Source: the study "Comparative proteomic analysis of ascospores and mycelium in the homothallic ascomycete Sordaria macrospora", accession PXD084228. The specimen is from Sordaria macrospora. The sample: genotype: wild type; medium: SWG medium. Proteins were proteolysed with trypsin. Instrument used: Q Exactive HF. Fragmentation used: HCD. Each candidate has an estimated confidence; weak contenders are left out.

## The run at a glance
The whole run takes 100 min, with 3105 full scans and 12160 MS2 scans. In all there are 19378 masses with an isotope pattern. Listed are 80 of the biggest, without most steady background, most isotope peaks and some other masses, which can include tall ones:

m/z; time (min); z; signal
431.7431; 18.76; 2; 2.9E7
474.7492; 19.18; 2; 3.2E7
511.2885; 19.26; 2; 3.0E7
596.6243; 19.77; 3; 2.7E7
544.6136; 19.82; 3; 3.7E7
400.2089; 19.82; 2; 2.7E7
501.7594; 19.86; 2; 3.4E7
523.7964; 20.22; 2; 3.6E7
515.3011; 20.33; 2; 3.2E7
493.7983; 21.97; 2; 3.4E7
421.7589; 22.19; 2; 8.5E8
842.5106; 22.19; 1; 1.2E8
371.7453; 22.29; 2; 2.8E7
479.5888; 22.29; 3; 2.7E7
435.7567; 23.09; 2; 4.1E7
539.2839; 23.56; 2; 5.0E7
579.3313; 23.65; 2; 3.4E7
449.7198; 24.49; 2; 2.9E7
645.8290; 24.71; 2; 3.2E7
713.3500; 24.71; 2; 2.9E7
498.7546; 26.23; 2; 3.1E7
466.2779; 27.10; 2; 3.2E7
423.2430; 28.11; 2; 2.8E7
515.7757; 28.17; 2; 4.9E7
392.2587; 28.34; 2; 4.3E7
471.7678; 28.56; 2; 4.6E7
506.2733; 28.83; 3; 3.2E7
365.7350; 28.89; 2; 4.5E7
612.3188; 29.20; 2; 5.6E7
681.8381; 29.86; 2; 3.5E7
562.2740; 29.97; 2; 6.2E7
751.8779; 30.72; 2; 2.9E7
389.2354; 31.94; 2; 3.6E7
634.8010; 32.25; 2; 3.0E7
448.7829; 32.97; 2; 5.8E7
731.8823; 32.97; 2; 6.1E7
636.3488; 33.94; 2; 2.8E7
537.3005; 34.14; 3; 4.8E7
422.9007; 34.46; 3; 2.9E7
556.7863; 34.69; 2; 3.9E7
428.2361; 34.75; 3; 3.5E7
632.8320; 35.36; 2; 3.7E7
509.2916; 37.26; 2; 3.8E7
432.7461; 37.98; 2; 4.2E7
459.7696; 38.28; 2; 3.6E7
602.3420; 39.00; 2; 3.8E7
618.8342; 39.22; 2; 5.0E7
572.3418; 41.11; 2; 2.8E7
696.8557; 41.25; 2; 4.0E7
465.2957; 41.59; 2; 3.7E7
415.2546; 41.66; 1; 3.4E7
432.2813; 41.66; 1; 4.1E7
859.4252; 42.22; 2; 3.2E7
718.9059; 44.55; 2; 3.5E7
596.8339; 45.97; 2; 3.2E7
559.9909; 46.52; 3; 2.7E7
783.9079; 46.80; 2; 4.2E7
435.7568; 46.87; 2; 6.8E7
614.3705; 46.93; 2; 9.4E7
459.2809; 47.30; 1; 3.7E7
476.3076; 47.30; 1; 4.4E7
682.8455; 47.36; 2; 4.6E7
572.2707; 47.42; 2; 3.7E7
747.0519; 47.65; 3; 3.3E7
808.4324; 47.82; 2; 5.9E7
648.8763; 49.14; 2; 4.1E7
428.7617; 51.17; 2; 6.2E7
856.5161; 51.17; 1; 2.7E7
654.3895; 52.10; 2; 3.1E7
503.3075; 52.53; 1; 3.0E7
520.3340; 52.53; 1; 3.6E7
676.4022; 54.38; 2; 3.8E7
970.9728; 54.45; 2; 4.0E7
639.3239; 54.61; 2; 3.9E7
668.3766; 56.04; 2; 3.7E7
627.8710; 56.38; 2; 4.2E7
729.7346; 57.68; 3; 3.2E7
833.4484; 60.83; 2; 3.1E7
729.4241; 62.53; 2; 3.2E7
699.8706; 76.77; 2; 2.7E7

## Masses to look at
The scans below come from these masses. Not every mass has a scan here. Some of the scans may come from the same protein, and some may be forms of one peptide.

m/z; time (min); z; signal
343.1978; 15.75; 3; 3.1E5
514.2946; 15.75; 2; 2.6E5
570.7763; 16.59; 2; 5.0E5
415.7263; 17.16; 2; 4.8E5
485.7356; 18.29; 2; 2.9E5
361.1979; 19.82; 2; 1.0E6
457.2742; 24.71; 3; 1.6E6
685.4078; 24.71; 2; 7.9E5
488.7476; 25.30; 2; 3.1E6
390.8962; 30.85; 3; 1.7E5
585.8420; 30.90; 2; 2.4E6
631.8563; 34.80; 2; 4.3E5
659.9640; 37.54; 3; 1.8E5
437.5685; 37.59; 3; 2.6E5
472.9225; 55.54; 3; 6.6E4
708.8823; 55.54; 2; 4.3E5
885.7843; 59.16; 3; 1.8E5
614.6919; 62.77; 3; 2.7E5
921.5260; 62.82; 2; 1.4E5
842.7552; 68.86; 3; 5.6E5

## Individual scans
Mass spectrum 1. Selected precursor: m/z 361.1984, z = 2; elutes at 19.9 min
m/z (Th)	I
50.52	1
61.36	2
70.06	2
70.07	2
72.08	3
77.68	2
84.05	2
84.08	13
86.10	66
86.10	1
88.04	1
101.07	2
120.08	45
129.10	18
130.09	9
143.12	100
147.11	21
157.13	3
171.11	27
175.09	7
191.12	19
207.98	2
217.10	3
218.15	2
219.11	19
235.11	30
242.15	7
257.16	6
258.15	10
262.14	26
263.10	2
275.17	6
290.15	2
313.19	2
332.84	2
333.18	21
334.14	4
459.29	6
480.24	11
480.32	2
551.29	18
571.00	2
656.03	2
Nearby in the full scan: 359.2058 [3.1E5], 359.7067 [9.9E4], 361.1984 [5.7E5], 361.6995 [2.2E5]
Top hit: GLAFADK
Est. probability: 0.98
Assignments:
84.08 K-NH3 immonium
86.10 L/I immonium
88.04 D immonium
120.08 F immonium
129.10 y1-H2O
130.09 y1-NH3
143.12 a2
147.11 y1
171.11 b2
191.12 int. AF-CO
219.11 int. AF
242.15 b3
262.14 y2
290.15 int. AFA
333.18 y3
334.14 int. FAD
480.24 y4
551.29 y5

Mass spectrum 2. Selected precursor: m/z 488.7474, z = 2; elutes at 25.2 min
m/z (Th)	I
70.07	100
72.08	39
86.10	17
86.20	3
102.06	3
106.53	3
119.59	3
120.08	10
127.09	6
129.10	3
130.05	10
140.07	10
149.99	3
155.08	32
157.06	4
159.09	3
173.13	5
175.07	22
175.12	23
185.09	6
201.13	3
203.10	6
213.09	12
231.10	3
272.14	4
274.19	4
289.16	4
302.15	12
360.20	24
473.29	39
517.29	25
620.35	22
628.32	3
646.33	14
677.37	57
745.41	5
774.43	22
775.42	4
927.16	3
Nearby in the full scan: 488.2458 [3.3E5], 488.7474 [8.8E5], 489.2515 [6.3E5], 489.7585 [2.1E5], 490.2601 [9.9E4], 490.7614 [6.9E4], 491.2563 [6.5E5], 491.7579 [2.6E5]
Top hit: DSPGFLANR
Est. probability: 0.99
Assignments:
70.07 P immonium
86.10 L/I immonium
120.08 F immonium
127.09 int. PG-CO
155.08 int. PG
175.07 a2
175.12 y1
185.09 int. SP
272.14 y2-NH3
289.16 y2
302.15 int. PGF
360.20 y3
473.29 y4
620.35 y5
677.37 y6
774.43 y7

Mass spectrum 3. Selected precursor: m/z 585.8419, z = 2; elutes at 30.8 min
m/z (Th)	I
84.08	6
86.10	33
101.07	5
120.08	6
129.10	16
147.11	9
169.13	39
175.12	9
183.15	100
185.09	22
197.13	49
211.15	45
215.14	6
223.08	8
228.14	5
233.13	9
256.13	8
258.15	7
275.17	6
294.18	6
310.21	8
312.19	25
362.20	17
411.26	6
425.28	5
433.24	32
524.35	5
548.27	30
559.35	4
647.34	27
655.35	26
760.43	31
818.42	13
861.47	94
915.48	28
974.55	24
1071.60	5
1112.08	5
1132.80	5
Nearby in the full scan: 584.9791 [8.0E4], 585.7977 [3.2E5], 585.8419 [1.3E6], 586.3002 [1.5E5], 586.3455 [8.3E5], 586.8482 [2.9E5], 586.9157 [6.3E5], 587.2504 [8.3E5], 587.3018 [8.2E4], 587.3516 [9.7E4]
Top hit: VPITLVDASQK
Est. probability: 0.99
Assignments:
84.08 K-NH3 immonium
86.10 L/I immonium
101.07 Q immonium
129.10 y1-H2O
147.11 y1
169.13 a2
183.15 int. PI-CO
197.13 b2
211.15 int. PI
215.14 int. IT
258.15 y2-NH3
275.17 y2
310.21 b3
362.20 y3
411.26 b4
425.28 int. PITL
433.24 y4
524.35 b5
548.27 y5
647.34 y6
760.43 y7
861.47 y8
974.55 y9
1071.60 y10

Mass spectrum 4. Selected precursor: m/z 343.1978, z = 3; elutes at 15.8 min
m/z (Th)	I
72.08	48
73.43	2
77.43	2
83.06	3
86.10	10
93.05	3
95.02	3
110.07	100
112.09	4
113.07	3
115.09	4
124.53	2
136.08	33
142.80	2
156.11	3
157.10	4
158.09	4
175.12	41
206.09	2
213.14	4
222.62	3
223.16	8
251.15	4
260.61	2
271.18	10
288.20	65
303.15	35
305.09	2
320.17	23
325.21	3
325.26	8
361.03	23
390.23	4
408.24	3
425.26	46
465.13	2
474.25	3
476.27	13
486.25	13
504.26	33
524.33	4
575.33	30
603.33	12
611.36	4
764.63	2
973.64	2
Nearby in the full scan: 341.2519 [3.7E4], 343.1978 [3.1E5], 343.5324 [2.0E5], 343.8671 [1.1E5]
Top hit: YRPSVHLR
Est. probability: 0.99
Assignments:
72.08 V immonium
86.10 L/I immonium
110.07 H immonium
112.09 R-NH3 immonium
136.08 Y immonium
158.09 y1-NH3
175.12 y1
213.14 y3++
223.16 int. HL-CO
251.15 int. HL
271.18 y2-NH3
288.20 y2
303.15 b2-NH3
320.17 b2
408.24 y3-NH3
425.26 y3
476.27 a4
486.25 b4-H2O
504.26 b4
575.33 a5
603.33 b5
611.36 y5

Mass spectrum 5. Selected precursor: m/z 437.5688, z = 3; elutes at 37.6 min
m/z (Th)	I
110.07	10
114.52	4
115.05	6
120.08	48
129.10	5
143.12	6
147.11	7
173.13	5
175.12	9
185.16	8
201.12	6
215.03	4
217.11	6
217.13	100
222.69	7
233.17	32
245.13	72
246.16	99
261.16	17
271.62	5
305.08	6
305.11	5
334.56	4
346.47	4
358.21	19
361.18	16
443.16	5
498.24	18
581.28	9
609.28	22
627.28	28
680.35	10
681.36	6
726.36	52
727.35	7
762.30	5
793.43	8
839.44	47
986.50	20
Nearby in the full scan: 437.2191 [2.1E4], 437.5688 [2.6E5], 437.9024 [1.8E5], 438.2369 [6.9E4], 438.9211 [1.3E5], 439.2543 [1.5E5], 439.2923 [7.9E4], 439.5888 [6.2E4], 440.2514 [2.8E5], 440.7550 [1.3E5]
Top hit: unknown

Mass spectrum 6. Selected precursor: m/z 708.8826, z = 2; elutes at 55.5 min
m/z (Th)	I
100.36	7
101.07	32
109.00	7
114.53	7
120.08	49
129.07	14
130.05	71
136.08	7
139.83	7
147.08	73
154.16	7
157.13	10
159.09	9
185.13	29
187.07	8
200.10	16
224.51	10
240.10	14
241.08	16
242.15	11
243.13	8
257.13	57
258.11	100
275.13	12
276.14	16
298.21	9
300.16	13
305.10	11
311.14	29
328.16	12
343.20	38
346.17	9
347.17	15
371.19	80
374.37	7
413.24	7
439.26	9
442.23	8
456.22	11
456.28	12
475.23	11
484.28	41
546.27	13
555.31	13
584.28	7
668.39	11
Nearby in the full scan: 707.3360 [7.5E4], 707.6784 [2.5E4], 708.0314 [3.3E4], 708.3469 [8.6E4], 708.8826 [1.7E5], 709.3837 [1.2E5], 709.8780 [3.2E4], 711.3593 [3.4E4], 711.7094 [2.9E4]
Top hit: IAGEIIAFQQAQQ
Est. probability: 0.99
Assignments:
101.07 Q immonium
120.08 F immonium
129.07 y1-H2O
130.05 y1-NH3
147.08 y1
157.13 a2
185.13 b2
187.07 int. GE
200.10 int. QA
242.15 b3
243.13 int. EI
257.13 y2-H2O
258.11 y2-NH3
275.13 y2
276.14 int. FQ
298.21 int. IIA
300.16 int. GEI
328.16 y3-H2O
343.20 a4
346.17 y3
347.17 int. AFQ
371.19 b4
413.24 int. GEII
456.28 a5
475.23 int. AFQQ
484.28 b5
668.39 b7

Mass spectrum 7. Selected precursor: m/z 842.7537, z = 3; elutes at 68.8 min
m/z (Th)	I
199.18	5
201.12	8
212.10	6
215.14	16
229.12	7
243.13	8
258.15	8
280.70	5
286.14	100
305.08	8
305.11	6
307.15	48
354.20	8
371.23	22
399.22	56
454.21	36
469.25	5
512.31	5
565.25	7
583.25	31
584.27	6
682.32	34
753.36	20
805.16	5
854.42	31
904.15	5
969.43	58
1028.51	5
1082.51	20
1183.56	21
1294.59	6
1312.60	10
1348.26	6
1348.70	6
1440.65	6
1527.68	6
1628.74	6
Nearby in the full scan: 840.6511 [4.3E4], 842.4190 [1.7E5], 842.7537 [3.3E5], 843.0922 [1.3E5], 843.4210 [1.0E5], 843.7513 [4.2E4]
Top hit: GVEIISGLQTSQETLDTAVEFC(+57.02)K picked at isotope +1
Est. probability: 0.95
Assignments:
201.12 int. IS
215.14 int. TL
229.12 int. VE
243.13 int. EI
258.15 a3
286.14 b3
307.15 y2
371.23 a4
399.22 b4
454.21 y3
512.31 b5
565.25 y4-H2O
583.25 y4
682.32 y5
753.36 y6
854.42 y7
969.43 y8
1082.51 y9
1183.56 y10
1294.59 y11-H2O
1312.60 y11
1440.65 y12
1527.68 y13
1628.74 y14

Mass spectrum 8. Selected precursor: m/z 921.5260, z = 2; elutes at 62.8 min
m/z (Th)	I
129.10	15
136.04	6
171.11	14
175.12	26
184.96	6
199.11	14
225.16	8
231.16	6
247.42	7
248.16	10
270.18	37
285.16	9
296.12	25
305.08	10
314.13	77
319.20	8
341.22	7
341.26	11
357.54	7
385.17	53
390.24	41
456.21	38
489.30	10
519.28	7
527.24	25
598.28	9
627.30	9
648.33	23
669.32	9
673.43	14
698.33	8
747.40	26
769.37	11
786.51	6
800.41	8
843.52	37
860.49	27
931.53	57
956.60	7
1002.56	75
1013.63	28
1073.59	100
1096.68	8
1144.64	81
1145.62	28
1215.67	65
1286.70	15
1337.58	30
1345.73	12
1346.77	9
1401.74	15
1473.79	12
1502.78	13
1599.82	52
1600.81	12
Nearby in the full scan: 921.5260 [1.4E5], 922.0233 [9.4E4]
Top hit: LGVVGAGQM(+15.99)GLGIALVAATK
Est. probability: 0.90
Assignments:
129.10 y1-H2O
171.11 b2
248.16 y2
270.18 b3
319.20 y3
390.24 y4
489.30 y5
673.43 y7
786.51 y8
843.52 y9
956.60 y10
1013.63 y11
1096.68 y12-CH4SO
1345.73 y14
1473.79 y16

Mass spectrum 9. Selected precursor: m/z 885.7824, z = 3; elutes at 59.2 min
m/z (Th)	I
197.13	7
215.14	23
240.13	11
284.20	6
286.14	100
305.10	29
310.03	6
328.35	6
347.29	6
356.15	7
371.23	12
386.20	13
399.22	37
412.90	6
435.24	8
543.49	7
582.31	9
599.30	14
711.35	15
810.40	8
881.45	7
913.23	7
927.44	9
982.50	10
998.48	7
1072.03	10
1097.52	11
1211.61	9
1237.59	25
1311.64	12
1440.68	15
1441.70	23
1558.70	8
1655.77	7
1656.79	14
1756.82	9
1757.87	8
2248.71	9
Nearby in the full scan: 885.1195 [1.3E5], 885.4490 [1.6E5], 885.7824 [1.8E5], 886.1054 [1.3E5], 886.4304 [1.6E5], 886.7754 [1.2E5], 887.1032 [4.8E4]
Top hit: GVEIISGLQ(+0.98)TSQETLDTAVEFC(+57.02)KK picked at isotope +1
Est. probability: 0.40
Close rivals: GVEIISGLQTSQETLDTAVEFC(+57.02)KK picked at isotope +2 (0.40); GVEIISGLQTSQ(+0.98)ETLDTAVEFC(+57.02)KK picked at isotope +1 (0.05)
The 1 Da shift has two readings: isotope or deamidation.
Assignments (best match):
197.13 int. TL-H2O
215.14 int. TL
286.14 b3
399.22 b4
435.24 y3
582.31 y4
711.35 y5
810.40 y6
881.45 y7
982.50 y8
1072.03 y19++
1097.52 y9
1311.64 y11
1440.68 y12
1655.77 y14
1656.79 y14 iso1
1756.82 y15

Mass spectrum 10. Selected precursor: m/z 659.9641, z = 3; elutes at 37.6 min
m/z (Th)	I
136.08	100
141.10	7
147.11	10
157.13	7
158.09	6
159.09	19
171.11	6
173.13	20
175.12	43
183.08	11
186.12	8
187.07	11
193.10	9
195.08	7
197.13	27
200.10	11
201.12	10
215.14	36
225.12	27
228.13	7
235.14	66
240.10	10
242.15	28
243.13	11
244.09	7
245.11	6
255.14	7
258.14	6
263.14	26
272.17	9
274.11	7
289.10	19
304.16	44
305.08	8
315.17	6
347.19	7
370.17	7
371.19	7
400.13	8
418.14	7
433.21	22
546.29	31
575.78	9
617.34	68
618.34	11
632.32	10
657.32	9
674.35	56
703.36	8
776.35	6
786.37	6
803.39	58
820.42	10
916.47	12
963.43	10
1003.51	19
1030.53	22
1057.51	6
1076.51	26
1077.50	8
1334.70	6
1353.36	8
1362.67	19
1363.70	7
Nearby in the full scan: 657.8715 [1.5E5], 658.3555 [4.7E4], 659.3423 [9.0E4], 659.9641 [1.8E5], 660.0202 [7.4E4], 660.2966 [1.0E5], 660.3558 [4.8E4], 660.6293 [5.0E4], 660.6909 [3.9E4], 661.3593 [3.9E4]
Top hit: EIEC(+57.02)QEGESLEQLEER
Est. probability: 0.99
Assignments:
158.09 y1-NH3
175.12 y1
215.14 a2
225.12 b2-H2O
243.13 b2
274.11 int. GES
304.16 y2
371.19 int. LEQ
400.13 int. EC(+57.02)Q-H2O
418.14 int. EC(+57.02)Q
433.21 y3
546.29 y4
657.32 y5-NH3
674.35 y5
786.37 y6-NH3
803.39 y6
916.47 y7
1003.51 y8

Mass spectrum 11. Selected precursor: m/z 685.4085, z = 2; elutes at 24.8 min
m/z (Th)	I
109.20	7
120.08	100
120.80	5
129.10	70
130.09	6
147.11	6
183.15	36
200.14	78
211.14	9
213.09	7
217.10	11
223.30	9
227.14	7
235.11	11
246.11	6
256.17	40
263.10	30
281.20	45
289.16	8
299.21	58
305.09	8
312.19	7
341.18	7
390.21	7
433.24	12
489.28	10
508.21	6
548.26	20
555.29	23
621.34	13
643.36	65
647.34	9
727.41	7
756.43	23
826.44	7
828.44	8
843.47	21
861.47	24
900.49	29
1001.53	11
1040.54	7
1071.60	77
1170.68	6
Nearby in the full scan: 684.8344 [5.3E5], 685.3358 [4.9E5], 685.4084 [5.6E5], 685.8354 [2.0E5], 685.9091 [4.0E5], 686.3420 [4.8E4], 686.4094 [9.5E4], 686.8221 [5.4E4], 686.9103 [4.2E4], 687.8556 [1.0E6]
Against scan 3, this peptide measures about 199.13 Da heavier. Recurring here: that scan's y1, y4, y5, y6, y8 and y10.
Top hit: AKVPITLVDASQK
Est. probability: 0.99
Assignments:
129.10 y1-H2O
130.09 y1-NH3
147.11 y1
200.14 b2
281.20 b3-H2O
299.21 b3
312.19 int. PIT
433.24 y4
548.26 y5
647.34 y6
843.47 y8-H2O
861.47 y8
1071.60 y10
1170.68 y11

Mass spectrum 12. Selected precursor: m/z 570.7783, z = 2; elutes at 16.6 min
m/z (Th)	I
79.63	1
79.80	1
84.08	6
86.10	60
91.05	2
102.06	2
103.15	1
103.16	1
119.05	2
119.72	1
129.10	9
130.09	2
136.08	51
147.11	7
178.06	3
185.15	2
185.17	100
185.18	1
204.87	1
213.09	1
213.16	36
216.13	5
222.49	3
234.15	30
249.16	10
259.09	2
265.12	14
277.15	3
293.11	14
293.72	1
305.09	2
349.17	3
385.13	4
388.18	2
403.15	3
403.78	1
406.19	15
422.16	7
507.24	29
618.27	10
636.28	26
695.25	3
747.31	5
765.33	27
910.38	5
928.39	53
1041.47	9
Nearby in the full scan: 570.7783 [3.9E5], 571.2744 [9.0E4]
Top hit: VLYEETGDSK
Est. probability: 0.99
Assignments:
84.08 K-NH3 immonium
86.10 L/I immonium
102.06 E immonium
129.10 y1-H2O
130.09 y1-NH3
136.08 Y immonium
147.11 y1
185.17 a2
213.16 b2
216.13 y2-H2O
234.15 y2
249.16 int. LY-CO
259.09 int. EE
265.12 int. YE-CO
277.15 int. LY
293.11 int. YE
349.17 y3
388.18 y4-H2O
403.15 int. ETGD
406.19 y4
422.16 int. YEE
507.24 y5
618.27 y6-H2O
636.28 y6
747.31 y7-H2O
765.33 y7
910.38 y8-H2O
928.39 y8
1041.47 y9

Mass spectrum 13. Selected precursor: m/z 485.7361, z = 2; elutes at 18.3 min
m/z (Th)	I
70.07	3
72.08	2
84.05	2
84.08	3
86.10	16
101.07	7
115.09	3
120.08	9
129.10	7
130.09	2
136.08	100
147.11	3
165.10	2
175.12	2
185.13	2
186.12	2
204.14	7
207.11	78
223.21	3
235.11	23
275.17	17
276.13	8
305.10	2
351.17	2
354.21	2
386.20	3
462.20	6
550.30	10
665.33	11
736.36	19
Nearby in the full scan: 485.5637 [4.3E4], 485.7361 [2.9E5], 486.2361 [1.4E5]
Top hit: AYADFQAGK
Est. probability: 0.99
Assignments:
84.05 Q-NH3 immonium
84.08 K-NH3 immonium
101.07 Q immonium
120.08 F immonium
129.10 y1-H2O
130.09 y1-NH3
136.08 Y immonium
147.11 y1
186.12 y2-H2O
204.14 y2
207.11 a2
235.11 b2
275.17 y3
276.13 int. FQ
386.20 y4-NH3
462.20 int. ADFQ
550.30 y5
665.33 y6
736.36 y7

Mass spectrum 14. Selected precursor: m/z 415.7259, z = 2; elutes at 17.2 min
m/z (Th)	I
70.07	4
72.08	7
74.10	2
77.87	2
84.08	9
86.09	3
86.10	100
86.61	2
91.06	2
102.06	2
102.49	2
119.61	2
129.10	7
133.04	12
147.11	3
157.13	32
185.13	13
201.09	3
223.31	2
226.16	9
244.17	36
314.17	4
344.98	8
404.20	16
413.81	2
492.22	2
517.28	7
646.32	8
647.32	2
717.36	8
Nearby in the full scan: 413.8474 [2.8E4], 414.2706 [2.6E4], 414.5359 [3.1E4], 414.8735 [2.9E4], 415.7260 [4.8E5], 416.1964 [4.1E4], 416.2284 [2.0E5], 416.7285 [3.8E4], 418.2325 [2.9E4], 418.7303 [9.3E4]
Top hit: LAEIC(+57.02)PK
Est. probability: 0.99
Assignments:
70.07 P immonium
84.08 K-NH3 immonium
86.10 L/I immonium
102.06 E immonium
129.10 y1-H2O
133.04 C(cam) immonium
147.11 y1
157.13 a2
185.13 b2
201.09 int. AE
226.16 y2-H2O
244.17 y2
314.17 b3
404.20 y3
517.28 y4
646.32 y5
717.36 y6

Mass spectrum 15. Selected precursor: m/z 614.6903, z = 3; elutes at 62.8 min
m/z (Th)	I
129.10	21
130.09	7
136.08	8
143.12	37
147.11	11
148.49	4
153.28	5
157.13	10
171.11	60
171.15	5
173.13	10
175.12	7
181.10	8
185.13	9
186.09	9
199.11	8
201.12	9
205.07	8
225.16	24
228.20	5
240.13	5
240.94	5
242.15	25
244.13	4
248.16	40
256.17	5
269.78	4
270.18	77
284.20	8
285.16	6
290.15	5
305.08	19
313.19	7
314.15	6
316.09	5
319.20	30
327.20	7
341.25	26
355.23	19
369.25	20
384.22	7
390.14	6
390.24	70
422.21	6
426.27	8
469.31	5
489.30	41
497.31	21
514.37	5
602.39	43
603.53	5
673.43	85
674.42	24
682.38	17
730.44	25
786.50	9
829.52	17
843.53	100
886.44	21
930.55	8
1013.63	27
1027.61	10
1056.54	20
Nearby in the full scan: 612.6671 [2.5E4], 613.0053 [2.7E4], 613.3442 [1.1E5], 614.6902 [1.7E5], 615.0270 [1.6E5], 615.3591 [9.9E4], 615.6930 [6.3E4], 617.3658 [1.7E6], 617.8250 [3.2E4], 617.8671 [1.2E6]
The same neutral mass as scan 8, at another charge and at about the same time. The peaks in common include scan 8's y2, y3, y4, y5, y7, y8, y9 and y11.
Top hit: LGVVGAGQM(+15.99)GLGIALVAATK
Est. probability: 0.99
Assignments:
129.10 y1-H2O
130.09 y1-NH3
143.12 a2
147.11 y1
157.13 int. IA-CO
171.11 b2
185.13 int. IA
186.09 int. GQ
205.07 int. M(+15.99)G
242.15 int. GIA
244.13 int. AAT
248.16 y2
256.17 int. GVV
270.18 b3
284.20 int. LGI
285.16 int. VGAG
313.19 int. GVVG
314.15 int. GAGQ
319.20 y3
327.20 int. VVGA
341.25 a4
355.23 int. LGIA
369.25 b4
390.14 int. GQM(+15.99)G
390.24 y4
426.27 b5
489.30 y5
497.31 b6
602.39 y6
673.43 y7
682.38 b8
786.50 y8
843.53 y9
886.44 b10
1013.63 y11
1056.54 b12

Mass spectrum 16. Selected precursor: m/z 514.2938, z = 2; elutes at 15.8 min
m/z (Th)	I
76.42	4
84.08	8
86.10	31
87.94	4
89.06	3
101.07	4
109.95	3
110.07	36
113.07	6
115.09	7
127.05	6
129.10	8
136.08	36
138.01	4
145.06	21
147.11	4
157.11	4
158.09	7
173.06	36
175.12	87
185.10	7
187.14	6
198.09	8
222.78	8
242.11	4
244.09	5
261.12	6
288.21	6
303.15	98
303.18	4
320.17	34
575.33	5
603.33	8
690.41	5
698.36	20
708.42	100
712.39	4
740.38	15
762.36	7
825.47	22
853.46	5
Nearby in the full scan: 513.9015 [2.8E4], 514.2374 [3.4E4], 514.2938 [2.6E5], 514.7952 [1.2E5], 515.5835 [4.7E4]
Same neutral mass as scan 4, in a different charge state and at about the same time. The peaks in common include that scan's b2, b5, y1 and y2.
Top hit: YRPSVHLR
Est. probability: 0.95
Assignments:
86.10 L/I immonium
110.07 H immonium
136.08 Y immonium
157.11 y1-H2O
158.09 y1-NH3
175.12 y1
288.21 y2
303.15 b2-NH3
320.17 b2
575.33 a5
603.33 b5
690.41 y6-H2O
708.42 y6
712.39 a6
740.38 b6

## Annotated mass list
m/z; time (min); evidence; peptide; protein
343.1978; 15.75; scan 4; YRPSVHLR; 3-hydroxybutyryl-CoA dehydrogenase (A0A8S8ZZ37)
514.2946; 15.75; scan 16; YRPSVHLR; 3-hydroxybutyryl-CoA dehydrogenase (A0A8S8ZZ37)
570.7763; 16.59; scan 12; VLYEETGDSK; 3-hydroxybutyryl-CoA dehydrogenase (A0A8S8ZZ37)
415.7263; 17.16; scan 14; LAEIC(+57.02)PK; 3-hydroxybutyryl-CoA dehydrogenase (A0A8S8ZZ37)
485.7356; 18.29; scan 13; AYADFQAGK; Phosphoribosylglycinamide formyltransferase (A0A8S8ZE10)
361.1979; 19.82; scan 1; GLAFADK; 3-hydroxybutyryl-CoA dehydrogenase (A0A8S8ZZ37)
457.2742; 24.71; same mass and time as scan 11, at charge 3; AKVPITLVDASQK; 3-hydroxybutyryl-CoA dehydrogenase (A0A8S8ZZ37)
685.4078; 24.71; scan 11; AKVPITLVDASQK; 3-hydroxybutyryl-CoA dehydrogenase (A0A8S8ZZ37)
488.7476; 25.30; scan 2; DSPGFLANR; 3-hydroxybutyryl-CoA dehydrogenase (A0A8S8ZZ37)
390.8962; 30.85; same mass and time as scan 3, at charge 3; VPITLVDASQK; 3-hydroxybutyryl-CoA dehydrogenase (A0A8S8ZZ37)
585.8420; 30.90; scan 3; VPITLVDASQK; 3-hydroxybutyryl-CoA dehydrogenase (A0A8S8ZZ37)
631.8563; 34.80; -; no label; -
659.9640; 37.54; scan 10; EIEC(+57.02)QEGESLEQLEER; Phosphoribosylglycinamide formyltransferase (A0A8S8ZE10)
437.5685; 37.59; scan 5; no label; -
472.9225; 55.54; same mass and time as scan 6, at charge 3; IAGEIIAFQQAQQ; Phosphoribosylglycinamide formyltransferase (A0A8S8ZE10)
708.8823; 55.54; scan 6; IAGEIIAFQQAQQ; Phosphoribosylglycinamide formyltransferase (A0A8S8ZE10)
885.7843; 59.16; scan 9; GVEIISGLQ(+0.98)TSQETLDTAVEFC(+57.02)KK picked at isotope +1 (uncertain); 3-hydroxybutyryl-CoA dehydrogenase (A0A8S8ZZ37)
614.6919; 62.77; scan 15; LGVVGAGQM(+15.99)GLGIALVAATK; 3-hydroxybutyryl-CoA dehydrogenase (A0A8S8ZZ37)
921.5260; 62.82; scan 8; LGVVGAGQM(+15.99)GLGIALVAATK; 3-hydroxybutyryl-CoA dehydrogenase (A0A8S8ZZ37)
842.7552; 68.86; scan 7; GVEIISGLQTSQETLDTAVEFC(+57.02)K picked at isotope +1; 3-hydroxybutyryl-CoA dehydrogenase (A0A8S8ZZ37)

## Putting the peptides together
- Scans 1, 2, 3, 4, 7, 8, 9, 11, 12, 14, 15 and 16: 10 peptides of 3-hydroxybutyryl-CoA dehydrogenase (SMACR_07053, A0A8S8ZZ37). These scans cover residues 31-63, 68-74, 130-136, 183-206, 216-224 and 279-296 of its 316 residues.
- Scans 6, 10 and 13: 3 peptides of Phosphoribosylglycinamide formyltransferase (SMACR_01524, A0A8S8ZE10). These scans cover residues 154-162, 189-204 and 220-232 of its 232 residues.